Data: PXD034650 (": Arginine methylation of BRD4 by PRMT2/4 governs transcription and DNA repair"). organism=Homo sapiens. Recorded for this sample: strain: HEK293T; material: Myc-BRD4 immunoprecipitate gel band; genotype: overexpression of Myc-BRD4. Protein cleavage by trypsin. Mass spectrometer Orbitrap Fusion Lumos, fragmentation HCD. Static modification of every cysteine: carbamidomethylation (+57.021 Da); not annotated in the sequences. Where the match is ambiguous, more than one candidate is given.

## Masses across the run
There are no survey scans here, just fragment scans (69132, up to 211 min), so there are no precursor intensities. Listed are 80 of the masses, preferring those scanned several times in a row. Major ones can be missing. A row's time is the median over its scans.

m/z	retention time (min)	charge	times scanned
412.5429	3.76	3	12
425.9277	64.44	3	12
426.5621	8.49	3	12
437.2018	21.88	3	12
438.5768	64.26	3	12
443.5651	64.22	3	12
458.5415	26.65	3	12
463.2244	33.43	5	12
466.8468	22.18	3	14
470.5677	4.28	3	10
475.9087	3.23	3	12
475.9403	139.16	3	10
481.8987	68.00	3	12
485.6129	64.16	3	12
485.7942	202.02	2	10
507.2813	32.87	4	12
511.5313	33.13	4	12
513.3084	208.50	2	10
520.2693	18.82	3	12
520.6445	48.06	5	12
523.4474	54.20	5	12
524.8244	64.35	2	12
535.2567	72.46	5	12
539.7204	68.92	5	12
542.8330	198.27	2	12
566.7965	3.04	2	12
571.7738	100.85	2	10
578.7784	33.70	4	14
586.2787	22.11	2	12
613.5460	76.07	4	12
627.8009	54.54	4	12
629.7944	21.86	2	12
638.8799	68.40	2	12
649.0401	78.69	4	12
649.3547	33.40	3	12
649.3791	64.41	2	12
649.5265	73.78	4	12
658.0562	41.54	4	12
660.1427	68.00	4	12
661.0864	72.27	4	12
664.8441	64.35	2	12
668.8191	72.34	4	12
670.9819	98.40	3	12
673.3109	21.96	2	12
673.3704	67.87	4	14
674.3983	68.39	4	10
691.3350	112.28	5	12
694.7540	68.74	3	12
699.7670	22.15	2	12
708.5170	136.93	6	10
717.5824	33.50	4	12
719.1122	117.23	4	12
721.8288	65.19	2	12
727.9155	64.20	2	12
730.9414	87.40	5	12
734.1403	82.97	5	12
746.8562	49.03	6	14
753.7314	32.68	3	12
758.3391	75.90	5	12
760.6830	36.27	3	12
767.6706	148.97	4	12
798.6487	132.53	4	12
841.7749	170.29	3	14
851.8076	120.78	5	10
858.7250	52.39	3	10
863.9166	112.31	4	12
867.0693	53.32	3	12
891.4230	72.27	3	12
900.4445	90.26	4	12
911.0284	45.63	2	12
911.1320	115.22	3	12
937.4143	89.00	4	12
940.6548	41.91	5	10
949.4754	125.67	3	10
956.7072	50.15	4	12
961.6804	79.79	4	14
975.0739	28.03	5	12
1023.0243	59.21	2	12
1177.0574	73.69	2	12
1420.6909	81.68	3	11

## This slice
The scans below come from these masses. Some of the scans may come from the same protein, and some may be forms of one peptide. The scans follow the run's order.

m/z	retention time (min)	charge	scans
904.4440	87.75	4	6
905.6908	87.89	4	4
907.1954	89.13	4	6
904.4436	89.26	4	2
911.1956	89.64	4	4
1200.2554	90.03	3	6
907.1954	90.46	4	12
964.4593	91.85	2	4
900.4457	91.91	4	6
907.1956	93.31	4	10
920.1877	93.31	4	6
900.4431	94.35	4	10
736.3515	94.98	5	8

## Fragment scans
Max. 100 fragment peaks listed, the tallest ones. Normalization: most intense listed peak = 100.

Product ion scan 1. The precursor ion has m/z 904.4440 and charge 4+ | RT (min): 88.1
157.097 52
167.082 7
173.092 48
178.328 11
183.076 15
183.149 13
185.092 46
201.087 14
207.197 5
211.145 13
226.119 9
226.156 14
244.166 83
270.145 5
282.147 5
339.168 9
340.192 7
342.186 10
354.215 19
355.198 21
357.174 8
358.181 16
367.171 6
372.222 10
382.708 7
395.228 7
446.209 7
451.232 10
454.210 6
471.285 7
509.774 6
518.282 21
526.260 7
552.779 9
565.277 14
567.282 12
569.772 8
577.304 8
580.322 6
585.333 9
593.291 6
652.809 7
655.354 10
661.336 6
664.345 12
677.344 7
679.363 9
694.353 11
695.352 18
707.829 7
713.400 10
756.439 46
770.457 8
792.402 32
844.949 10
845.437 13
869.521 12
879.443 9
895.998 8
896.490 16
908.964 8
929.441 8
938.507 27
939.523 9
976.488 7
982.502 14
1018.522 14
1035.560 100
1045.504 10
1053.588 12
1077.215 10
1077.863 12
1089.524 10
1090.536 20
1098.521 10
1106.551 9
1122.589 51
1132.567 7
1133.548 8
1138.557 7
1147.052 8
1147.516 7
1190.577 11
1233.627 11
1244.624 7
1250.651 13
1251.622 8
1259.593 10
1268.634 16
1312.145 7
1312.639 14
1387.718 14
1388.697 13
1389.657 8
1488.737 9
Peak assignments: int PS-CO at 157.097 | int PS-H2O at 167.082 | a2 at 173.092 | b2-H2O at 183.076 | int PL-CO at 183.149 | int PS at 185.092 | b2 at 201.087 | int PL at 211.145 | int PQ at 226.119 | y2-H2O at 226.156 | y2 at 244.166 | a3 at 270.145 | int PLM at 342.186 | y3-H2O at 354.215 | y3-NH3 at 355.198 | int THQ at 367.171 | y3 at 372.222 | int PSPL at 395.228 | int PPQQ at 451.232 | y4 at 471.285 | y9-NH3++ at 509.774 | y9++ at 518.282 | b6-H2O at 577.304 | y5 at 585.333 | int PPQQNV at 664.345 | int PLMIHS at 679.363 | y12++ at 694.353 | y6 at 713.400 | y15++ at 844.949 | y16++ at 908.964 | y8 at 938.507 | b9 at 976.488 | y17++ at 982.502 | y9-NH3 at 1018.522 | y9 at 1035.560 | b10-H2O at 1045.504 | y19++ at 1090.536 | y29+++ at 1106.551 | y10 at 1122.589 | y11-NH3 at 1233.627 | y11 at 1250.651 | y12 at 1387.718 | y13 at 1488.737
Possible peptides: {"EAPSPLMIHSPQM(ox)SQ(deam)FQSLTHQSPPQQNVQPK": "low, 40%", "EAPSPLM(ox)IHSPQMSQ(deam)FQSLTHQSPPQQNVQPK": "very low, 35%", "EAPSPLM(ox)IHSPQMSQFQSLTHQSPPQQNVQPK selected as M+1": "very low, 20%"}

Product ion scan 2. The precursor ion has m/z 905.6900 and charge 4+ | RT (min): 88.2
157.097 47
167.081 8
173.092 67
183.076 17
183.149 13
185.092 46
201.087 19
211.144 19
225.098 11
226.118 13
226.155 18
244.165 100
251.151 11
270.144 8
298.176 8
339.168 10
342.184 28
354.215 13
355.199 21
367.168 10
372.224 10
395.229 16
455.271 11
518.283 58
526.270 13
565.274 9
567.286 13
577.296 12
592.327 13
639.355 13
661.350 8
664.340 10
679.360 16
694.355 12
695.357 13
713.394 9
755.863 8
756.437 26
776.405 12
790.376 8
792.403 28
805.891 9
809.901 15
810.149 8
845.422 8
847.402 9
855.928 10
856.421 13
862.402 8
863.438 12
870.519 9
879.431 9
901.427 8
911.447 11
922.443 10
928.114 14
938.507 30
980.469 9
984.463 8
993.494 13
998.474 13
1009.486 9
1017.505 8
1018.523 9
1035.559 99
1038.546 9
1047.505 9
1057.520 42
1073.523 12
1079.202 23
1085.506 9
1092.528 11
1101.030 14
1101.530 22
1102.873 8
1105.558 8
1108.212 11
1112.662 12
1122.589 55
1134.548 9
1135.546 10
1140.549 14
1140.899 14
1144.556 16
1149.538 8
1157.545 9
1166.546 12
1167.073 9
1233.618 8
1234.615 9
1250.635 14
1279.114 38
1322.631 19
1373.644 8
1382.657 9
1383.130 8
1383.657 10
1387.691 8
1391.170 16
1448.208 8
Peak assignments: none
Possible peptides: no confident match

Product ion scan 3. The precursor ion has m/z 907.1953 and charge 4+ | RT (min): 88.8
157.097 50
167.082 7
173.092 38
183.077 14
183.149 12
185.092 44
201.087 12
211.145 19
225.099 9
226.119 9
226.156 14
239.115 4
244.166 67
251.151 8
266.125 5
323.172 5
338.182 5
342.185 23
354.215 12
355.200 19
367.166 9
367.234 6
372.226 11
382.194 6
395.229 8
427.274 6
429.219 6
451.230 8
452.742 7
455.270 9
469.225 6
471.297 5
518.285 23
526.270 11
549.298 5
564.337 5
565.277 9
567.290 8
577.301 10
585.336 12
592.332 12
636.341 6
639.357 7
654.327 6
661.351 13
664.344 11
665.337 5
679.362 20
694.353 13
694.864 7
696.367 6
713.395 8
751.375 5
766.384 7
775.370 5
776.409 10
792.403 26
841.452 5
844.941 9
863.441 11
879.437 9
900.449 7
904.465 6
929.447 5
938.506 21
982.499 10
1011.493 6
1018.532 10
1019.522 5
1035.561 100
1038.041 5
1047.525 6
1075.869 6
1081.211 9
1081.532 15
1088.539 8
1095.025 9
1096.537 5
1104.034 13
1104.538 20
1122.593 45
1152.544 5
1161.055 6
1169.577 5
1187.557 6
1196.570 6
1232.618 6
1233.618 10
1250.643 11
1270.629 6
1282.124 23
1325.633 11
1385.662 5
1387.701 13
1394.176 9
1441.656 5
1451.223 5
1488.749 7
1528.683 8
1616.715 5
Peak assignments: int PS-CO at 157.097 | int PS-H2O at 167.082 | a2 at 173.092 | b2-H2O at 183.077 | int PL-CO at 183.149 | int PS at 185.092 | b2 at 201.087 | int PL at 211.145 | int HS at 225.099 | int PQ at 226.119 | y2-H2O at 226.156 | int TH at 239.115 | y2 at 244.166 | int IH at 251.151 | int HQ at 266.125 | int PPQ at 323.172 | int IHS at 338.182 | int PLM at 342.185 | y3-H2O at 354.215 | y3-NH3 at 355.200 | b4-H2O at 367.166 | y3 at 372.226 | int MIH at 382.194 | int PSPL at 395.229 | int SPLM at 429.219 | int PPQQ at 451.230 | int PLMI at 455.270 | int MIHS at 469.225 | y4 at 471.297 | y9++ at 518.285 | int PSPLM at 526.270 | int PPQQN at 565.277 | int PQQNV at 567.290 | b6-H2O at 577.301 | y5 at 585.336 | int PLMIH at 592.332 | int PSPLMI at 639.357 | int PPQQNV at 664.344 | int PLMIHS at 679.362 | y12++ at 694.353 | y6-NH3 at 696.367 | y6 at 713.395 | y14-H2O++ at 792.403 | y7 at 841.452 | y15++ at 844.941 | y16-NH3++ at 900.449 | y8 at 938.506 | y17++ at 982.499 | y9-NH3 at 1018.532 | y9 at 1035.561 | y28+++ at 1081.211 | y19-H2O++ at 1095.025 | y19++ at 1104.034 | y19++ isotope at 1104.538 | y10 at 1122.593 | y20-NH3++ at 1161.055 | y20++ at 1169.577 | y11-H2O at 1232.618 | y21++ at 1233.618 | y11 at 1250.643 | b12-H2O at 1270.629 | y22++ at 1282.124 | y23++ at 1325.633 | y24-NH3++ at 1385.662 | y12 at 1387.701 | y24++ at 1394.176 | y13 at 1488.749
Possible peptides: {"EAPSPLMIHSPQMS(fo)QFQSLTHQSPPQQNVQPK": "high, 85%"}

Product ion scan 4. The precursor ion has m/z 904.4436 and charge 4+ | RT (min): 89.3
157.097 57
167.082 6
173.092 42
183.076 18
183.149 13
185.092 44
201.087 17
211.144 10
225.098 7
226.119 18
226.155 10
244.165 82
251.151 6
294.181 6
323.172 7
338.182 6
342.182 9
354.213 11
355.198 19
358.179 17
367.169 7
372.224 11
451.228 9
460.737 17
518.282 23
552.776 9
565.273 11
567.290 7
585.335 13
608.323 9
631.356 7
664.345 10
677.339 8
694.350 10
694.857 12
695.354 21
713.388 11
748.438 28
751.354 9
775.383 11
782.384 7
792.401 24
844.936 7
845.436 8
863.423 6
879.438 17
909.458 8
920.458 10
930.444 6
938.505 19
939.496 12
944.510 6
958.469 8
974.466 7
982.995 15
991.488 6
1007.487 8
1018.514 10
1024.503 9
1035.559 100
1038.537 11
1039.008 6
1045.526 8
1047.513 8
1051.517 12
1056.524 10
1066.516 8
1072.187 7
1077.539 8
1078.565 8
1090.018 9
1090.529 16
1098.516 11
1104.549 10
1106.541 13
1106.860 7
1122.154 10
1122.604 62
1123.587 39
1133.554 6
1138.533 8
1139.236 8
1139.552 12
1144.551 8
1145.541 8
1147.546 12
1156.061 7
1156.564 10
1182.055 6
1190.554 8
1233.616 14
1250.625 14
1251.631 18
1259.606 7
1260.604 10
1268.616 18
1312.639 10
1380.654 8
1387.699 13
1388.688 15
Compared with scan 3, the neutral mass is about 11.01 Da lighter. Recurring here: scan 3's b2, y2, y3, y5, y6, y8, y9 and y9++.
Peak assignments: int PS-CO at 157.097 | int PS-H2O at 167.082 | a2 at 173.092 | b2-H2O at 183.076 | int PL-CO at 183.149 | int PS at 185.092 | b2 at 201.087 | int PL at 211.144 | int HS at 225.098 | int PQ at 226.119 | y2-H2O at 226.155 | y2 at 244.165 | int IH at 251.151 | int PPQ at 323.172 | int IHS at 338.182 | y3-H2O at 354.213 | y3-NH3 at 355.198 | int PLM(ox) at 358.179 | y3 at 372.224 | int PPQQ at 451.228 | y9++ at 518.282 | int PPQQN at 565.273 | int PQQNV at 567.290 | y5 at 585.335 | int PLM(ox)IH at 608.323 | int PPQQNV at 664.345 | int PLM(ox)IHS at 695.354 | y6 at 713.388 | y15++ at 845.436 | y16++ at 909.458 | y8 at 938.505 | y25+++ at 958.469 | y17++ at 982.995 | y26+++ at 1007.487 | y9 at 1035.559 | y29+++ at 1106.541 | y20-NH3++ at 1147.546 | y20++ at 1156.061 | y20++ isotope at 1156.564 | y11-H2O at 1233.616 | y11 at 1251.631 | y22-H2O++ at 1259.606 | y22++ at 1268.616 | y24++ at 1380.654 | y12 at 1388.688
Possible peptides: {"EAPSPLM(ox)IHSPQMSQFQSLTHQ(deam)SPPQQNVQPK": "high, 85%", "EAPSPLM(ox)IHSPQMSQFQ(deam)SLTHQSPPQQNVQPK": "very low, 5%"}

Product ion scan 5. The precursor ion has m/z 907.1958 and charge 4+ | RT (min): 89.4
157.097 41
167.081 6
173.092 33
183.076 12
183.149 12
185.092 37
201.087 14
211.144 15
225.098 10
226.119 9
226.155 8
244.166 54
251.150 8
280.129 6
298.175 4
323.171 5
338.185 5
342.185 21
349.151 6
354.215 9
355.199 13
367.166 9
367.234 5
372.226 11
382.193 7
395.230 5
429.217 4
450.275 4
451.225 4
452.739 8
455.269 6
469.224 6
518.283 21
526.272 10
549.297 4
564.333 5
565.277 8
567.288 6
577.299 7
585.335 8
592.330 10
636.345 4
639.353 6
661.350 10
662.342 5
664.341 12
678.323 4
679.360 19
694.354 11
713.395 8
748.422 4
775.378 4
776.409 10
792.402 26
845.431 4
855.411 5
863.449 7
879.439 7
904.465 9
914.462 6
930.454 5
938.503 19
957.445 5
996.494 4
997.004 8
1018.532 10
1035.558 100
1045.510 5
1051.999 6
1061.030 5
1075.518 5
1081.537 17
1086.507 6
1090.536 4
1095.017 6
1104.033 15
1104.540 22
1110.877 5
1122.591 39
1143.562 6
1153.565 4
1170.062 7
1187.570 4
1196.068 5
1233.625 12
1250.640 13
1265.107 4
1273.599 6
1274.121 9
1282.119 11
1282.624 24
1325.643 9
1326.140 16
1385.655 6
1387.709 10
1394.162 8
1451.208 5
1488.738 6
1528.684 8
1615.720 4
Same precursor as scan 3. A modification may sit on another residue here, which would move the fragments between the two sites. The peaks in common include that scan's y11, y12, y12++, y13, y19++, y22++, y23++ and y24++.
Peak assignments: int PS-CO at 157.097 | int PS-H2O at 167.081 | a2 at 173.092 | b2-H2O at 183.076 | int PL-CO at 183.149 | int PS at 185.092 | b2 at 201.087 | int PL at 211.144 | int HS at 225.098 | int PQ at 226.119 | y2-H2O at 226.155 | y2 at 244.166 | int IH at 251.150 | b3-H2O at 280.129 | int SPL at 298.175 | int PPQ at 323.171 | int IHS at 338.185 | int PLM at 342.185 | y3-H2O at 354.215 | y3-NH3 at 355.199 | b4-H2O at 367.166 | y3 at 372.226 | int MIH at 382.193 | int PSPL at 395.230 | int SPLM at 429.217 | int PLMI at 455.269 | int MIHS at 469.224 | y9++ at 518.283 | int PSPLM at 526.272 | int PQQNV at 567.288 | b6-H2O at 577.299 | y5 at 585.335 | int PLMIH at 592.330 | int PSPLMI at 639.353 | int PPQQNV at 664.341 | int PLMIHS at 679.360 | y12++ at 694.354 | y6 at 713.395 | y16-NH3++ at 914.462 | y8 at 938.503 | y17++ at 996.494 | y17++ isotope at 997.004 | y9-NH3 at 1018.532 | y9 at 1035.558 | b10-H2O at 1045.510 | y19++ at 1104.033 | y19++ isotope at 1104.540 | y10 at 1122.591 | y11-NH3 at 1233.625 | y11 at 1250.640 | y22-NH3++ at 1273.599 | y22++ at 1282.119 | y22++ isotope at 1282.624 | y23++ at 1325.643 | y23++ isotope at 1326.140 | y24-NH3++ at 1385.655 | y12 at 1387.709 | y24++ at 1394.162 | y13 at 1488.738
Possible peptides: {"EAPSPLMIHSPQMSQFQS(fo)LTHQSPPQQNVQPK": "low, 60%", "EAPSPLMIHSPQMSQFQSLT(fo)HQSPPQQNVQPK": "very low, 15%", "EAPSPLMIHSPQMS(fo)QFQSLTHQSPPQQNVQPK": "very low, 10%"}

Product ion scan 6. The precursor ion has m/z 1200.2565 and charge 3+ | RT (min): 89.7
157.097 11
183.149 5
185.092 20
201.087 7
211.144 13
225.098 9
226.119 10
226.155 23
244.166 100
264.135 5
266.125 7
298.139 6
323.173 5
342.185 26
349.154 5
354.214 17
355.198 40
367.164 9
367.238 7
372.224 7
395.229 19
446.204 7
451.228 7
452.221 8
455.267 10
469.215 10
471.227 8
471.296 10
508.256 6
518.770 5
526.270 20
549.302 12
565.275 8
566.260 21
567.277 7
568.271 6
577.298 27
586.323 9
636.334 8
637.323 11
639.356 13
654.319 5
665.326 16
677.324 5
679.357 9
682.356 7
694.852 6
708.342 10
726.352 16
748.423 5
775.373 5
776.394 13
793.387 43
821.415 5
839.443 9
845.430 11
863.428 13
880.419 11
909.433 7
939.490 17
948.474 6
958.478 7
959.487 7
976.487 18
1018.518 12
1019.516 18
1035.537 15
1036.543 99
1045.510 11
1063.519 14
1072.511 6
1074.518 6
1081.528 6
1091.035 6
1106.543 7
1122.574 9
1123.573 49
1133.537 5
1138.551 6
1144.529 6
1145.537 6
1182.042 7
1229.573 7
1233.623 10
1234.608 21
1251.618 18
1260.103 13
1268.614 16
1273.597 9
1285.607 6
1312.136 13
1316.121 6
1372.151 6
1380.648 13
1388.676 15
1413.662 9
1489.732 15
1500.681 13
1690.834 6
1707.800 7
Relative to scan 4, the neutral mass is about 16.00 Da lighter. Shared peaks include scan 4's b2, y2, y3, y11, y12, y15++, y22++ and y24++.
Peak assignments: int PS-CO at 157.097 | int PL-CO at 183.149 | int PS at 185.092 | b2 at 201.087 | int PL at 211.144 | int HS at 225.098 | int PQ at 226.119 | y2-H2O at 226.155 | y2 at 244.166 | int HQ at 266.125 | b3 at 298.139 | int PPQ at 323.173 | int PLM at 342.185 | y3-H2O at 354.214 | y3-NH3 at 355.198 | b4-H2O at 367.164 | y3 at 372.224 | int PSPL at 395.229 | int PPQQ at 451.228 | int PLMI at 455.267 | y4 at 471.296 | y9++ at 518.770 | int PSPLM at 526.270 | int PPQQN(deam) at 566.260 | int PQQN(deam)V at 568.271 | b6-H2O at 577.298 | y5 at 586.323 | int PSPLMI at 639.356 | int PPQQN(deam)V at 665.326 | int PLMIHS at 679.357 | y12++ at 694.852 | b7-H2O at 708.342 | b7 at 726.352 | y14-NH3++ at 793.387 | b8-H2O at 821.415 | b8 at 839.443 | y15++ at 845.430 | y8 at 939.490 | b9-H2O at 958.478 | b9-H2O isotope at 959.487 | b9 at 976.487 | y9-NH3 at 1019.516 | y9 at 1036.543 | b10-H2O at 1045.510 | b10 at 1063.519 | y19-H2O++ at 1081.528 | y10-NH3 at 1106.543 | y10 at 1123.573 | b22-H2O++ at 1229.573 | y11-H2O at 1233.623 | y11-NH3 at 1234.608 | y11 at 1251.618 | y22-NH3++ at 1260.103 | y22++ at 1268.614 | b23-NH3++ at 1273.597 | y23++ at 1312.136 | y24-NH3++ at 1372.151 | y24++ at 1380.648 | y12 at 1388.676 | y13 at 1489.732 | y30-H2O++ at 1690.834
Possible peptides: {"EAPSPLMIHSPQMSQFQSLTHQSPPQQN(deam)VQPK": "high, 85%", "EAPSPLMIHSPQMSQFQSLTHQSPPQQ(deam)NVQPK": "very low, 5%", "EAPSPLMIHSPQMSQFQSLTHQSPPQ(deam)QNVQPK": "very low, 5%"}

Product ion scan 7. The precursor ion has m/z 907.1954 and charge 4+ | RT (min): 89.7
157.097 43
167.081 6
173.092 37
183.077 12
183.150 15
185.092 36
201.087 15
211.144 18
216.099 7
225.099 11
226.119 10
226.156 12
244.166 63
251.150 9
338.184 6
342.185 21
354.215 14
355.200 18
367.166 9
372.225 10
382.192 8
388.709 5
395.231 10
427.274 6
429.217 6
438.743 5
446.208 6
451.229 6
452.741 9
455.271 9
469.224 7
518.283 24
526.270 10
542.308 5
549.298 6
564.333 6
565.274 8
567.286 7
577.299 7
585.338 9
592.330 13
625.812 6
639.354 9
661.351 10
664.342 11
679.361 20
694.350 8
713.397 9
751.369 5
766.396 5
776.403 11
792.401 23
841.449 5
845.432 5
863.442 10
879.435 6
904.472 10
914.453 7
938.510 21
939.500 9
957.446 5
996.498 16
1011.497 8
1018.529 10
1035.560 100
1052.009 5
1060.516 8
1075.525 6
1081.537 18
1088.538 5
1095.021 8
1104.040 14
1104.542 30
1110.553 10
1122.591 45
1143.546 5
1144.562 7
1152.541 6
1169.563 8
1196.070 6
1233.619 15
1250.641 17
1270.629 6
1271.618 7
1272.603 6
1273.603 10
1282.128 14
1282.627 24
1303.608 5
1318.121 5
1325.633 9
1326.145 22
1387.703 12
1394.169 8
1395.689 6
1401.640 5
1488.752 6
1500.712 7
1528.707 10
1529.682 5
The same precursor as scan 3. A modification may sit on another residue here, which would move the fragments between the two sites. Recurring here: scan 3's y12++, y13, y19++, y20++, y21++, y22++, y23++ and y24++.
Peak assignments: int PS-CO at 157.097 | int PS-H2O at 167.081 | a2 at 173.092 | b2-H2O at 183.077 | int PL-CO at 183.150 | int PS at 185.092 | b2 at 201.087 | int PL at 211.144 | int SQ at 216.099 | int HS at 225.099 | int PQ at 226.119 | y2-H2O at 226.156 | y2 at 244.166 | int IH at 251.150 | int IHS at 338.184 | int PLM at 342.185 | y3-H2O at 354.215 | y3-NH3 at 355.200 | b4-H2O at 367.166 | y3 at 372.225 | int MIH at 382.192 | int PSPL at 395.231 | int SPLM at 429.217 | int PPQQ at 451.229 | int PLMI at 455.271 | int MIHS at 469.224 | y9++ at 518.283 | int PSPLM at 526.270 | int PPQQN at 565.274 | int PQQNV at 567.286 | b6-H2O at 577.299 | y5 at 585.338 | int PLMIH at 592.330 | int PSPLMI at 639.354 | int PPQQNV at 664.342 | int PLMIHS at 679.361 | y12++ at 694.350 | y6 at 713.397 | y7 at 841.449 | y16-NH3++ at 914.453 | y8 at 938.510 | y17++ at 996.498 | y9-NH3 at 1018.529 | y9 at 1035.560 | y18-NH3++ at 1052.009 | y18++ at 1060.516 | y19-H2O++ at 1095.021 | y19++ at 1104.040 | y19++ isotope at 1104.542 | y10 at 1122.591 | y20++ at 1169.563 | y21++ at 1233.619 | y11 at 1250.641 | b12-H2O at 1270.629 | b12-NH3 at 1271.618 | y22-NH3++ at 1273.603 | y22++ at 1282.128 | y22++ isotope at 1282.627 | y23++ at 1325.633 | y23++ isotope at 1326.145 | y12 at 1387.703 | y24++ at 1394.169 | b13-H2O at 1401.640 | y13 at 1488.752
Possible peptides: {"EAPSPLMIHSPQMSQFQS(fo)LTHQSPPQQNVQPK": "moderate, 75%", "EAPSPLMIHSPQMSQFQSLT(fo)HQSPPQQNVQPK": "very low, 10%"}

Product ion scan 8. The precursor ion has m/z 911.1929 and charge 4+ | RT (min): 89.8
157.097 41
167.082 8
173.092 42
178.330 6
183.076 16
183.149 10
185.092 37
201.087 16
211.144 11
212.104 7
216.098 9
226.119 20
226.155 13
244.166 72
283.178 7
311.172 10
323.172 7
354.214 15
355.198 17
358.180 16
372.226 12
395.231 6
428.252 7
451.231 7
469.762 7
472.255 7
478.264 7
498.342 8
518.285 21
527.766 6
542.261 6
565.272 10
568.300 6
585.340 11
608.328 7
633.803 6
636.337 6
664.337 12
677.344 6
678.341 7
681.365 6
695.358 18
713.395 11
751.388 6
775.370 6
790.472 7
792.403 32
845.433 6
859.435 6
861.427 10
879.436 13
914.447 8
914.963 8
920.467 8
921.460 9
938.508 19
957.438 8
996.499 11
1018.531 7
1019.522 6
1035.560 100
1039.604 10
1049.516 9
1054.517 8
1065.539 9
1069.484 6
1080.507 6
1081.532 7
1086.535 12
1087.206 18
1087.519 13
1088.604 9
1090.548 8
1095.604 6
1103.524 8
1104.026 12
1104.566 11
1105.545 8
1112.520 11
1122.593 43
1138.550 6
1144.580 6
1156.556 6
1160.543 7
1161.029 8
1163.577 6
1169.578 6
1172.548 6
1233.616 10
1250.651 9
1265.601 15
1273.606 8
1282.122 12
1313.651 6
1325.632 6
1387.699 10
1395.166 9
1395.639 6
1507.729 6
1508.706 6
Peak assignments: int PS-CO at 157.097 | int PS-H2O at 167.082 | a2 at 173.092 | b2-H2O at 183.076 | int PL-CO at 183.149 | int PS at 185.092 | b2 at 201.087 | int PL at 211.144 | int SQ at 216.098 | int PQ at 226.119 | y2-H2O at 226.155 | y2 at 244.166 | int PPQ at 323.172 | y3-H2O at 354.214 | y3-NH3 at 355.198 | int PLM(ox) at 358.180 | y3 at 372.226 | int PSPL at 395.231 | int PPQQ at 451.231 | y8++ at 469.762 | y9++ at 518.285 | int PPQQN at 565.272 | y5-NH3 at 568.300 | y5 at 585.340 | int PLM(ox)IH at 608.328 | int PLM(ox)IHS at 695.358 | y6 at 713.395 | y16-NH3++ at 914.447 | y8 at 938.508 | y17++ at 996.499 | y9-NH3 at 1018.531 | y9 at 1035.560 | y28+++ at 1086.535 | y10-H2O at 1104.566 | y10 at 1122.593 | y20-H2O++ at 1160.543 | y20++ at 1169.578 | y21++ at 1233.616 | y11 at 1250.651 | y22-NH3++ at 1273.606 | y22++ at 1282.122 | y23++ at 1325.632 | y12 at 1387.699
Possible peptides: {"EAPSPLM(ox)IHSPQMSQFQS(fo)LTHQSPPQQNVQPK": "low, 45%", "EAPSPLM(ox)IHSPQMSQFQSLT(fo)HQSPPQQNVQPK": "very low, 30%", "EAPSPLM(ox)IHSPQMS(fo)QFQSLTHQSPPQQNVQPK": "very low, 10%"}

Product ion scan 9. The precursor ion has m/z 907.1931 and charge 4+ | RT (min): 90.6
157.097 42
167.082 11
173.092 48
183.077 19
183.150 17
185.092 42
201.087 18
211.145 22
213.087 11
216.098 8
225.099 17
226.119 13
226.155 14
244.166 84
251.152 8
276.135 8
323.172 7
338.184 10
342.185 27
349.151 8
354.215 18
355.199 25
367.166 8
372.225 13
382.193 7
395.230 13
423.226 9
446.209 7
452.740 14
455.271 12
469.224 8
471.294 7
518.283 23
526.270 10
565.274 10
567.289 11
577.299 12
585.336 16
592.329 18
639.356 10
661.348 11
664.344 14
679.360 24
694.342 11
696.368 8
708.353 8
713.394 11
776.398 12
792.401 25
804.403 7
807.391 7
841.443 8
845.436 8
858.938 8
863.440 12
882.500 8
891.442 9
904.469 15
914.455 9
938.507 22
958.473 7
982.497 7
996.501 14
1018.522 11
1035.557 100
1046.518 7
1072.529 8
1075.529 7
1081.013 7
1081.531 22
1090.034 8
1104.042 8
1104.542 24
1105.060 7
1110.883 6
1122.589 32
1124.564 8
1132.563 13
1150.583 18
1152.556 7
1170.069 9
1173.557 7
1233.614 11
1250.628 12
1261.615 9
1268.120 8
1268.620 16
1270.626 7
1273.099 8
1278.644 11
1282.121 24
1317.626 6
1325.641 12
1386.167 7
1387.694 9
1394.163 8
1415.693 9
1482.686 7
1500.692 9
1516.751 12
The same precursor as scan 3, but 2 min later. A modification may sit on another residue here, which would move the fragments between the two sites. Recurring here: scan 3's y6, y8, y9, y9++, y19++, y22++, y23++ and y24++.
Peak assignments: int PS-CO at 157.097 | int PS-H2O at 167.082 | a2 at 173.092 | b2-H2O at 183.077 | int PL-CO at 183.150 | int PS at 185.092 | b2 at 201.087 | int PL at 211.145 | int S(fo)P at 213.087 | int SQ at 216.098 | int HS at 225.099 | int PQ at 226.119 | y2-H2O at 226.155 | y2 at 244.166 | int IH at 251.152 | int QF at 276.135 | int PPQ at 323.172 | int IHS at 338.184 | int PLM at 342.185 | y3-H2O at 354.215 | y3-NH3 at 355.199 | y3 at 372.225 | int MIH at 382.193 | int PSPL at 395.230 | int PLMI at 455.271 | int MIHS at 469.224 | y4 at 471.294 | y9++ at 518.283 | int PSPLM at 526.270 | int PPQQN at 565.274 | y10-NH3++ at 567.289 | b6-H2O at 577.299 | y5 at 585.336 | int PLMIH at 592.329 | int PSPLMI at 639.356 | int PPQQNV at 664.344 | int PLMIHS at 679.360 | y6-NH3 at 696.368 | y12++ at 708.353 | y6 at 713.394 | y15++ at 858.938 | y16-NH3++ at 914.455 | y8 at 938.507 | b9-H2O at 958.473 | y17++ at 996.501 | y9 at 1035.557 | y19++ at 1104.042 | y10 at 1150.583 | y11-NH3 at 1261.615 | b12-H2O at 1270.626 | y11 at 1278.644 | y22++ at 1282.121 | y23++ at 1325.641 | y24++ at 1394.163 | y12 at 1415.693 | y13 at 1516.751
Possible peptides: {"EAPSPLMIHSPQMSQFQSLTHQS(fo)PPQQNVQPK": "high, 90%"}

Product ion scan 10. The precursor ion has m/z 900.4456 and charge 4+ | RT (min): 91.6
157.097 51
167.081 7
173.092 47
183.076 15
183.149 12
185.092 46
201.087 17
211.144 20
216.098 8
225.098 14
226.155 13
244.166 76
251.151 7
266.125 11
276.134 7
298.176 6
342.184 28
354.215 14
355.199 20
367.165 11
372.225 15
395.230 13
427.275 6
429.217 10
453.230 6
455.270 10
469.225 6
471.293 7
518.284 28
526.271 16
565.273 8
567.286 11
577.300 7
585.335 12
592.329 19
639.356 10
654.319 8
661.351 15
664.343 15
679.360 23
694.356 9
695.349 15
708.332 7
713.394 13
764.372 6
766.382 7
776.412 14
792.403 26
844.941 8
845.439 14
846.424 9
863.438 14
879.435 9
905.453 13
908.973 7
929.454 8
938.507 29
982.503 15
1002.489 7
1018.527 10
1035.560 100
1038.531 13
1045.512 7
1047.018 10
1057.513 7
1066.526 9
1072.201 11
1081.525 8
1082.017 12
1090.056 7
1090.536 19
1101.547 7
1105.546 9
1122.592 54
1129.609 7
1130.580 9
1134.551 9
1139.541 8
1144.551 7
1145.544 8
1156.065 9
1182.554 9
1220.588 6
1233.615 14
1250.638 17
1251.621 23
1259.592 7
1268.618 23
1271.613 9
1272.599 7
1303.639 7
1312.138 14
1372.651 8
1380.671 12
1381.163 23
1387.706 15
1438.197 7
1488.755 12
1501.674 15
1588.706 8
The same neutral mass as scan 6, in a different charge state, but 2 min later. A modification may sit on another residue here, which would move the fragments between the two sites. The peaks in common include that scan's b2, y2, y3, y4, y22++, y23++ and y24++.
Peak assignments: int PS-CO at 157.097 | int PS-H2O at 167.081 | a2 at 173.092 | b2-H2O at 183.076 | int PL-CO at 183.149 | int PS at 185.092 | b2 at 201.087 | int PL at 211.144 | int QS at 216.098 | int HS at 225.098 | y2-H2O at 226.155 | y2 at 244.166 | int IH at 251.151 | int HQ at 266.125 | int FQ at 276.134 | int SPL at 298.176 | int PLM at 342.184 | y3-H2O at 354.215 | y3-NH3 at 355.199 | b4-H2O at 367.165 | y3 at 372.225 | int PSPL at 395.230 | int SPLM at 429.217 | int PLMI at 455.270 | int MIHS at 469.225 | y4 at 471.293 | y9++ at 518.284 | int PSPLM at 526.271 | int PPQQN at 565.273 | int PQQNV at 567.286 | b6-H2O at 577.300 | y5 at 585.335 | int PLMIH at 592.329 | int PSPLMI at 639.356 | int PPQQNV at 664.343 | int PLMIHS at 679.360 | y12++ at 694.356 | int PQQNVQ at 695.349 | b7-H2O at 708.332 | y6 at 713.394 | y15++ at 844.941 | y15++ isotope at 845.439 | y16++ at 908.973 | y8 at 938.507 | y17++ at 982.503 | y9-NH3 at 1018.527 | y9 at 1035.560 | b10-H2O at 1045.512 | y18++ at 1047.018 | y28+++ at 1072.201 | y19-H2O++ at 1081.525 | y19-NH3++ at 1082.017 | y19++ at 1090.536 | y10 at 1122.592 | y20++ at 1156.065 | y11-NH3 at 1233.615 | y11 at 1250.638 | y22++ at 1268.618 | b12-NH3 at 1271.613 | y23++ at 1312.138 | y24++ at 1380.671 | y24++ isotope at 1381.163 | y12 at 1387.706 | y13 at 1488.755
Possible peptides: {"EAPSPLMIHSPQMSQ(deam)FQSLTHQSPPQQNVQPK": "high, 85%", "EAPSPLMIHSPQ(deam)MSQFQSLTHQSPPQQNVQPK": "very low, 10%"}

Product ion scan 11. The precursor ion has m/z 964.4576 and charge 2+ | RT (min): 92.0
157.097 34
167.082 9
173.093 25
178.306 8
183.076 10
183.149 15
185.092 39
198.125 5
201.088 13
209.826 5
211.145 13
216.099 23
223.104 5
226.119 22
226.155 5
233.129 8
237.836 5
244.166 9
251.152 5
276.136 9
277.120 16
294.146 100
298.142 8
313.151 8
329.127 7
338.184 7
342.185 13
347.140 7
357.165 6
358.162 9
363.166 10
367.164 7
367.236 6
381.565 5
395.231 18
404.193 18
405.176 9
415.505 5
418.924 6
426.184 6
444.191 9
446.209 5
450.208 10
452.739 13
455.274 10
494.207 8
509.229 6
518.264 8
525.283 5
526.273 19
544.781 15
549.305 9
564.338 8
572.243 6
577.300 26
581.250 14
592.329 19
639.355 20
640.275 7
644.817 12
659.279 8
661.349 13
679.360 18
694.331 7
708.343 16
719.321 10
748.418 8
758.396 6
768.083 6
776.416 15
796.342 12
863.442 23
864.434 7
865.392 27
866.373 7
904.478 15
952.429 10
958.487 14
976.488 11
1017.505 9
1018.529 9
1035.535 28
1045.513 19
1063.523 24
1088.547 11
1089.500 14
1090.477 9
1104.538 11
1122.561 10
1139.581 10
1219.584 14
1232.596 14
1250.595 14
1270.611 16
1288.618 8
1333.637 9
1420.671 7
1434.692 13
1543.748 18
Compared with scan 6, the neutral mass is about 1670.85 Da lighter. Recurring here: scan 6's b2, b3, b9 and b10.
Peak assignments: a2 at 173.093 | b2-H2O at 183.076 | b2 at 201.088 | y2-H2O at 276.136 | y2-NH3 at 277.120 | y2 at 294.146 | b3 at 298.142 | int SPQ at 313.151 | int QMS-H2O at 329.127 | int IHS at 338.184 | int PLM at 342.185 | int QMS at 347.140 | int SQF at 363.166 | b4-H2O at 367.164 | int PSPL at 395.231 | y3-H2O at 404.193 | y3-NH3 at 405.176 | int SPQM at 444.191 | int HSPQ at 450.208 | int MSQF at 494.207 | y4 at 509.229 | int PSPLM at 526.273 | b6-H2O at 577.300 | int PLMIH at 592.329 | int PSPLMI at 639.355 | y5 at 640.275 | b12++ at 644.817 | int PLMIHS at 679.360 | b7-H2O at 708.343 | int PQMSQF at 719.321 | y7 at 865.392 | y8 at 952.429 | b9-H2O at 958.487 | b9 at 976.488 | a10 at 1035.535 | b10-H2O at 1045.513 | b10 at 1063.523 | b12-H2O at 1270.611 | b12 at 1288.618 | y13 at 1543.748
Possible peptides: {"EAPSPLMIHSPQMSQFQ": "very high, 99%"}

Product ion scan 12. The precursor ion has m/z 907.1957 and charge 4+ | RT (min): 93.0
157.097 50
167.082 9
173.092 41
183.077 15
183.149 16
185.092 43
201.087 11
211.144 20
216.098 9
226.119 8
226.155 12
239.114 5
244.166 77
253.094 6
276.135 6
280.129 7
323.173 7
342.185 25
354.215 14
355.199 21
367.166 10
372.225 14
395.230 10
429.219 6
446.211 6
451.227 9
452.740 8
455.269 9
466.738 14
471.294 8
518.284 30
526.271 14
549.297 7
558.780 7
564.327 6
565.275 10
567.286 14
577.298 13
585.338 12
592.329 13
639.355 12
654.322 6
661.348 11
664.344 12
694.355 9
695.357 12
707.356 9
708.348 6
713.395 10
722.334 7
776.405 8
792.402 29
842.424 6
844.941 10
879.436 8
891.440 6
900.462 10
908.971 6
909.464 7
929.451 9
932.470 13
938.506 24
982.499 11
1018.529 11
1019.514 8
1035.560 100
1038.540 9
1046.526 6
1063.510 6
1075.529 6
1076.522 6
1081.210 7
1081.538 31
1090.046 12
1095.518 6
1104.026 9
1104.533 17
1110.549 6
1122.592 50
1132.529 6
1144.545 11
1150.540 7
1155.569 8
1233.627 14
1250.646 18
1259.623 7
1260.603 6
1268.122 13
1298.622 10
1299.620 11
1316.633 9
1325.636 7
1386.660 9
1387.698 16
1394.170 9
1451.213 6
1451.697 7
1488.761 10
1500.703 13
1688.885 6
The same precursor as scan 3, but 4 min later. A modification may sit on another residue here, which would move the fragments between the two sites. The peaks in common include that scan's y12, y12++, y13, y15++, y17++, y23++, y24++ and y28+++.
Peak assignments: int PS-CO at 157.097 | int PS-H2O at 167.082 | a2 at 173.092 | b2-H2O at 183.077 | int PL-CO at 183.149 | int PS at 185.092 | b2 at 201.087 | int PL at 211.144 | int SQ at 216.098 | int PQ at 226.119 | y2-H2O at 226.155 | int TH at 239.114 | y2 at 244.166 | int HS(fo) at 253.094 | int QF at 276.135 | b3-H2O at 280.129 | int PPQ at 323.173 | int PLM at 342.185 | y3-H2O at 354.215 | y3-NH3 at 355.199 | b4-H2O at 367.166 | y3 at 372.225 | int PSPL at 395.230 | int SPLM at 429.219 | int PPQQ at 451.227 | int PLMI at 455.269 | y4 at 471.294 | y9++ at 518.284 | int PSPLM at 526.271 | int PPQQN at 565.275 | int PQQNV at 567.286 | b6-H2O at 577.298 | y5 at 585.338 | int PLMIH at 592.329 | int PSPLMI at 639.355 | int PPQQNV at 664.344 | y12++ at 694.355 | int PLMIHS(fo) at 707.356 | b7-H2O at 708.348 | y6 at 713.395 | y15++ at 844.941 | y16-NH3++ at 900.462 | y16++ at 908.971 | y16++ isotope at 909.464 | y8 at 938.506 | y17++ at 982.499 | y9-NH3 at 1018.529 | y9 at 1035.560 | y18++ at 1046.526 | y28+++ at 1081.210 | y19-NH3++ at 1081.538 | y19++ at 1090.046 | y10 at 1122.592 | y20++ at 1155.569 | y11-NH3 at 1233.627 | y11 at 1250.646 | y22-NH3++ at 1259.623 | y22++ at 1268.122 | b12-H2O at 1298.622 | b12-NH3 at 1299.620 | b12 at 1316.633 | y23++ at 1325.636 | y12 at 1387.698 | y24++ at 1394.170 | y13 at 1488.761 | y15 at 1688.885
Possible peptides: {"EAPSPLMIHS(fo)PQMSQFQSLTHQSPPQQNVQPK": "high, 90%"}

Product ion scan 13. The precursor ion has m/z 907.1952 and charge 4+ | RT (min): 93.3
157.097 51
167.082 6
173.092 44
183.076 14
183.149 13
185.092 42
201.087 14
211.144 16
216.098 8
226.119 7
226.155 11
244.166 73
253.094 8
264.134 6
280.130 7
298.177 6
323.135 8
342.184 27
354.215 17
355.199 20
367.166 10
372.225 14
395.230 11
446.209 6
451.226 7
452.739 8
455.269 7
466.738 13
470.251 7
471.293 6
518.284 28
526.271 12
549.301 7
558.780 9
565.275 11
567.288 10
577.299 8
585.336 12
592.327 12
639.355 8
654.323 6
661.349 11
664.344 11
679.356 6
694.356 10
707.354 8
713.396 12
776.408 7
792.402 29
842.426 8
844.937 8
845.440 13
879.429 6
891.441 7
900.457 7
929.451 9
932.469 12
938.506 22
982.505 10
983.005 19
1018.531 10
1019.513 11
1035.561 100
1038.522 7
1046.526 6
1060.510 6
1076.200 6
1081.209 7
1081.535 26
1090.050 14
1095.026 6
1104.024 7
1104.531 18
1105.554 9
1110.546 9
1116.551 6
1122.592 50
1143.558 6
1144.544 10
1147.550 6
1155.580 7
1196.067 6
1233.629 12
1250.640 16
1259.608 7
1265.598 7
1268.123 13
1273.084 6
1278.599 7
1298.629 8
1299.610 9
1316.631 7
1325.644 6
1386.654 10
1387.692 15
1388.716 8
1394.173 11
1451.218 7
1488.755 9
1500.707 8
Same precursor as scan 3, but 4 min later. A modification may sit on another residue here, which would move the fragments between the two sites. Shared peaks include that scan's y11, y12++, y13, y15++, y17++, y23++, y24++ and y28+++.
Peak assignments: int PS-CO at 157.097 | int PS-H2O at 167.082 | a2 at 173.092 | b2-H2O at 183.076 | int PL-CO at 183.149 | int PS at 185.092 | b2 at 201.087 | int PL at 211.144 | int SQ at 216.098 | int PQ at 226.119 | y2-H2O at 226.155 | y2 at 244.166 | int HS(fo) at 253.094 | b3-H2O at 280.130 | int SPL at 298.177 | int PLM at 342.184 | y3-H2O at 354.215 | y3-NH3 at 355.199 | b4-H2O at 367.166 | y3 at 372.225 | int PSPL at 395.230 | int PLMI at 455.269 | y4 at 471.293 | y9++ at 518.284 | int PSPLM at 526.271 | int PPQQN at 565.275 | int PQQNV at 567.288 | b6-H2O at 577.299 | y5 at 585.336 | int PLMIH at 592.327 | int PSPLMI at 639.355 | int PPQQNV at 664.344 | y12++ at 694.356 | int PLMIHS(fo) at 707.354 | y6 at 713.396 | y15++ at 844.937 | y15++ isotope at 845.440 | y16-NH3++ at 900.457 | y8 at 938.506 | y17++ at 982.505 | y17++ isotope at 983.005 | y9-NH3 at 1018.531 | y9 at 1035.561 | y18++ at 1046.526 | b19-H2O++ at 1060.510 | y28+++ at 1081.209 | y19-NH3++ at 1081.535 | y19++ at 1090.050 | y10-NH3 at 1105.554 | y10 at 1122.592 | y20++ at 1155.580 | y11-NH3 at 1233.629 | y11 at 1250.640 | y22-NH3++ at 1259.608 | y22++ at 1268.123 | b12-H2O at 1298.629 | b12-NH3 at 1299.610 | b12 at 1316.631 | y23++ at 1325.644 | y24++ at 1394.173 | y13 at 1488.755
Possible peptides: {"EAPSPLMIHS(fo)PQMSQFQSLTHQSPPQQNVQPK": "high, 90%"}

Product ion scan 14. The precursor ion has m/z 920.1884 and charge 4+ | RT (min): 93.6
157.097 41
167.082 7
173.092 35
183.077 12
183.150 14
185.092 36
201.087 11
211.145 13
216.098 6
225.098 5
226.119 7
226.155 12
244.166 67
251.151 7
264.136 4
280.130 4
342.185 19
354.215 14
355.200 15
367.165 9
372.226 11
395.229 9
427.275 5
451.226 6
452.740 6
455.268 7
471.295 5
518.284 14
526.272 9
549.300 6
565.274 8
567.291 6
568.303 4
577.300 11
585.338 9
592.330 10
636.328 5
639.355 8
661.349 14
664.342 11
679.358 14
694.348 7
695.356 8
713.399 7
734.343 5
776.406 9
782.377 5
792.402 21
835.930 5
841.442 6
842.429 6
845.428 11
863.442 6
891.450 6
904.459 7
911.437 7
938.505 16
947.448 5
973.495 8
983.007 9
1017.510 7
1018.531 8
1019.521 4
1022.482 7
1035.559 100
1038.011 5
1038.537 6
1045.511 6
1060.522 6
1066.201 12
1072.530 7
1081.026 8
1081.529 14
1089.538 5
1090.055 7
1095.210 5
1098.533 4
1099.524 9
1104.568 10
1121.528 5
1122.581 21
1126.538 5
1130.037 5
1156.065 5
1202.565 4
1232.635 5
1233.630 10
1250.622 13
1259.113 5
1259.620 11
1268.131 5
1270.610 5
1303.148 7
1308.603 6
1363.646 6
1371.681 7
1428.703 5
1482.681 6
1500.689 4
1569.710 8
Peak assignments: int PS-CO at 157.097 | int PS-H2O at 167.082 | a2 at 173.092 | b2-H2O at 183.077 | int PL-CO at 183.150 | int PS at 185.092 | b2 at 201.087 | int PL at 211.145 | int SQ at 216.098 | int HS at 225.098 | int PQ at 226.119 | y2-H2O at 226.155 | y2 at 244.166 | int IH at 251.151 | b3-H2O at 280.130 | int PLM at 342.185 | y3-H2O at 354.215 | y3-NH3 at 355.200 | b4-H2O at 367.165 | y3 at 372.226 | int PSPL at 395.229 | int PLMI at 455.268 | y4 at 471.295 | y9++ at 518.284 | int PSPLM at 526.272 | int PPQQN at 565.274 | int PQQNV at 567.291 | y5-NH3 at 568.303 | b6-H2O at 577.300 | y5 at 585.338 | int PLMIH at 592.330 | int PSPLMI at 639.355 | int PPQQNV at 664.342 | int PLMIHS at 679.358 | y12++ at 694.348 | y6 at 713.399 | y15-H3PO4++ at 835.930 | y7 at 841.442 | y8 at 938.505 | y17-H3PO4++ at 973.495 | y9-NH3 at 1018.531 | y17++ at 1022.482 | y9 at 1035.559 | b10-H2O at 1045.511 | y19-H3PO4++ at 1081.026 | y19-H3PO4++ isotope at 1081.529 | y28+++ at 1098.533 | y10-H2O at 1104.568 | y19-NH3++ at 1121.528 | y10 at 1122.581 | y19++ at 1130.037 | y11-H2O at 1232.635 | y11-NH3 at 1233.630 | y22-H3PO4++ at 1259.113 | y22-H3PO4++ isotope at 1259.620 | b12-H2O at 1270.610
Possible peptides: {"EAPSPLMIHSPQMSQFQS(ph)LTHQSPPQQNVQPK": "very low, 35%", "EAPSPLMIHSPQMSQFQSLTHQS(ph)PPQQNVQPK": "very low, 25%", "EAPS(ph)PLMIHSPQMSQFQSLTHQSPPQQNVQPK": "very low, 10%", "EAPSPLMIHS(ph)PQMSQFQSLTHQSPPQQNVQPK": "very low, 10%"}

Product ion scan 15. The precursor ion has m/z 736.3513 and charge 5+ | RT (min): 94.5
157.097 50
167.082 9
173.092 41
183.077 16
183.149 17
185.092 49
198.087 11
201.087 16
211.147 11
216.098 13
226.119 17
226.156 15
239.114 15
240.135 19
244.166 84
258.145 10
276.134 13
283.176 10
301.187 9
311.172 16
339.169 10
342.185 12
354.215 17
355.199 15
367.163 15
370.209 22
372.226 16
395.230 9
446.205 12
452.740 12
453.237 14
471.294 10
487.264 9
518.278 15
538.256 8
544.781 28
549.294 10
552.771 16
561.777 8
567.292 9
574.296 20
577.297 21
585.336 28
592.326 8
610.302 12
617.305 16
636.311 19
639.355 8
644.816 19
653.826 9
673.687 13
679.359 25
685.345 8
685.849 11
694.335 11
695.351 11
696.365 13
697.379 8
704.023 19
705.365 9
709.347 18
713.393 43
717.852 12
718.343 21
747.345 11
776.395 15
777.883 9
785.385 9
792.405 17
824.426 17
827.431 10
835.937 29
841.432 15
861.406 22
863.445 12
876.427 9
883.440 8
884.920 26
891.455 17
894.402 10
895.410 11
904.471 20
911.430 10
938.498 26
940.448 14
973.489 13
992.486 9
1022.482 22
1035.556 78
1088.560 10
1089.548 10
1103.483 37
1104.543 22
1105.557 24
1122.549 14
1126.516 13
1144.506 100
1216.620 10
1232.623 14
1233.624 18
Compared with scan 12, the neutral mass is about 51.97 Da heavier. Shared peaks include scan 12's y2, y3, y4, y5, y6, y8, y9 and y9++.
Peak assignments: a2 at 173.092 | b2-H2O at 183.077 | b2 at 201.087 | y2-H2O at 226.156 | y2 at 244.166 | int PLM at 342.185 | y3-H2O at 354.215 | y3-NH3 at 355.199 | b4-H2O at 367.163 | y3 at 372.226 | int PSPL at 395.230 | y4 at 471.294 | y9++ at 518.278 | int PQQNV at 567.292 | b6-H2O at 577.297 | y5 at 585.336 | int PLMIH at 592.326 | b12-NH3++ at 636.311 | int PSPLMI at 639.355 | b12++ at 644.816 | int PLMIHS at 679.359 | y12-H3PO4++ at 685.345 | y12-H3PO4++ isotope at 685.849 | int PQQNVQ at 695.351 | y6-NH3 at 696.365 | y6 at 713.393 | y14-H3PO4++ at 792.405 | y7-NH3 at 824.426 | y15-H3PO4++ at 835.937 | y15++ at 884.920 | y8 at 938.498 | y16-NH3++ at 940.448 | y17-H3PO4++ at 973.489 | y17++ at 1022.482 | y9 at 1035.556 | y11-H3PO4 at 1232.623 | y11-H3PO4 isotope at 1233.624
Possible peptides: {"EAPSPLMIHSPQMSQFQSLTHQS(ph)PPQQNVQPK": "moderate, 70%", "EAPSPLMIHSPQMSQFQS(ph)LTHQSPPQQNVQPK": "very low, 5%", "EAPSPLMIHSPQMSQFQSLT(ph)HQSPPQQNVQPK": "very low, 5%"}

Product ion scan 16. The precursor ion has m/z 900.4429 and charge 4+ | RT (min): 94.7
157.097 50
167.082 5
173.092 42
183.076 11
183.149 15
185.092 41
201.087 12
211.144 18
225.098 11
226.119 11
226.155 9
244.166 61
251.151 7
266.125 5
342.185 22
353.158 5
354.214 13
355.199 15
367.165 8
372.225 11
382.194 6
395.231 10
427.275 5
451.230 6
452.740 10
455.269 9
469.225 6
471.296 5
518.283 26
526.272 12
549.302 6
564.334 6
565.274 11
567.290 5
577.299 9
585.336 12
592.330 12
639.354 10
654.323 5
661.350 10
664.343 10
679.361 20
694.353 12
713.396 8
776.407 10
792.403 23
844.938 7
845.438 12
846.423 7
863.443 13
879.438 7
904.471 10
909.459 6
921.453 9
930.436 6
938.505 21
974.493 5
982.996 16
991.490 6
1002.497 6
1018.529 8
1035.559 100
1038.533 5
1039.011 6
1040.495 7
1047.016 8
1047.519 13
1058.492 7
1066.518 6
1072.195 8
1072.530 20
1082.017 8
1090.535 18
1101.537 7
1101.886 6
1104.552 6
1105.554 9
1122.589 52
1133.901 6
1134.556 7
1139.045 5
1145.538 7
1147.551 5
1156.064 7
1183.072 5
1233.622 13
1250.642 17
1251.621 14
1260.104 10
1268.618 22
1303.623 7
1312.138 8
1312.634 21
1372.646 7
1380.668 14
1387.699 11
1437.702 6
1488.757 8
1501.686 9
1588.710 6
Same neutral mass as scan 6, in a different charge state, but 5 min later. A modification may sit on another residue here, which would move the fragments between the two sites. Shared peaks include that scan's b2, y2, y3, y4, y22++, y23++ and y24++.
Peak assignments: int PS-CO at 157.097 | int PS-H2O at 167.082 | a2 at 173.092 | b2-H2O at 183.076 | int PL-CO at 183.149 | int PS at 185.092 | b2 at 201.087 | int PL at 211.144 | int HS at 225.098 | int PQ at 226.119 | y2-H2O at 226.155 | y2 at 244.166 | int IH at 251.151 | int HQ at 266.125 | int PLM at 342.185 | int HQS at 353.158 | y3-H2O at 354.214 | y3-NH3 at 355.199 | b4-H2O at 367.165 | y3 at 372.225 | int MIH at 382.194 | int PSPL at 395.231 | int PPQQ at 451.230 | int PLMI at 455.269 | int MIHS at 469.225 | y4 at 471.296 | y9++ at 518.283 | int PSPLM at 526.272 | int PPQQN at 565.274 | int PQQNV at 567.290 | b6-H2O at 577.299 | y5 at 585.336 | int PLMIH at 592.330 | int PSPLMI at 639.354 | int PPQQNV at 664.343 | int PLMIHS at 679.361 | y12++ at 694.353 | y6 at 713.396 | y15++ at 844.938 | y15++ isotope at 845.438 | y16++ at 909.459 | y8 at 938.505 | y17-NH3++ at 974.493 | y17++ at 982.996 | y9-NH3 at 1018.529 | y9 at 1035.559 | y18++ at 1047.016 | y18++ isotope at 1047.519 | y28+++ at 1072.195 | y28+++ isotope at 1072.530 | y19-NH3++ at 1082.017 | y19++ at 1090.535 | y10-NH3 at 1105.554 | y10 at 1122.589 | y20-NH3++ at 1147.551 | y20++ at 1156.064 | y11-NH3 at 1233.622 | y11 at 1250.642 | y22-NH3++ at 1260.104 | y22++ at 1268.618 | y23-NH3++ at 1303.623 | y23++ at 1312.138 | y23++ isotope at 1312.634 | y24++ at 1380.668 | y12 at 1387.699 | y13 at 1488.757
Possible peptides: {"EAPSPLMIHSPQMSQFQ(deam)SLTHQSPPQQNVQPK": "high, 95%"}

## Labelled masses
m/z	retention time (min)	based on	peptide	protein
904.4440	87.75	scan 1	EAPSPLMIHSPQM(ox)SQ(deam)FQSLTHQSPPQQNVQPK (modification uncertain)	BRD4
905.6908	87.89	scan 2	unknown	-
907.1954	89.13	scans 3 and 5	EAPSPLMIHSPQMS(fo)QFQSLTHQSPPQQNVQPK	BRD4
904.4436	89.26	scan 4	EAPSPLM(ox)IHSPQMSQFQSLTHQ(deam)SPPQQNVQPK (site uncertain)	BRD4
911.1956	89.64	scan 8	EAPSPLM(ox)IHSPQMSQFQS(fo)LTHQSPPQQNVQPK (site uncertain)	BRD4
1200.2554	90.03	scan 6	EAPSPLMIHSPQMSQFQSLTHQSPPQQN(deam)VQPK (site uncertain)	BRD4
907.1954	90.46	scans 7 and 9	EAPSPLMIHSPQMSQFQSLTHQS(fo)PPQQNVQPK	BRD4
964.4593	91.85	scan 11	EAPSPLMIHSPQMSQFQ	BRD4
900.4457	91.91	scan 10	EAPSPLMIHSPQMSQ(deam)FQSLTHQSPPQQNVQPK (site uncertain)	BRD4
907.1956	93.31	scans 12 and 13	EAPSPLMIHS(fo)PQMSQFQSLTHQSPPQQNVQPK	BRD4
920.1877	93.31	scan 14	EAPSPLMIHSPQMSQFQS(ph)LTHQSPPQQNVQPK (site uncertain)	BRD4
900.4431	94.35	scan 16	EAPSPLMIHSPQMSQFQ(deam)SLTHQSPPQQNVQPK	BRD4
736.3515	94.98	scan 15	EAPSPLMIHSPQMSQFQSLTHQS(ph)PPQQNVQPK (site uncertain)	BRD4

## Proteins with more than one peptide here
- Scans 1, 3, 4, 5, 6, 8, 9, 10, 11, 12, 13, 14, 15 and 16: 2 peptides of Bromodomain-containing protein 4 (BRD4, O60885). These scans cover residues 1061-1092 of its 1362 residues. Scan 7 may belong here too.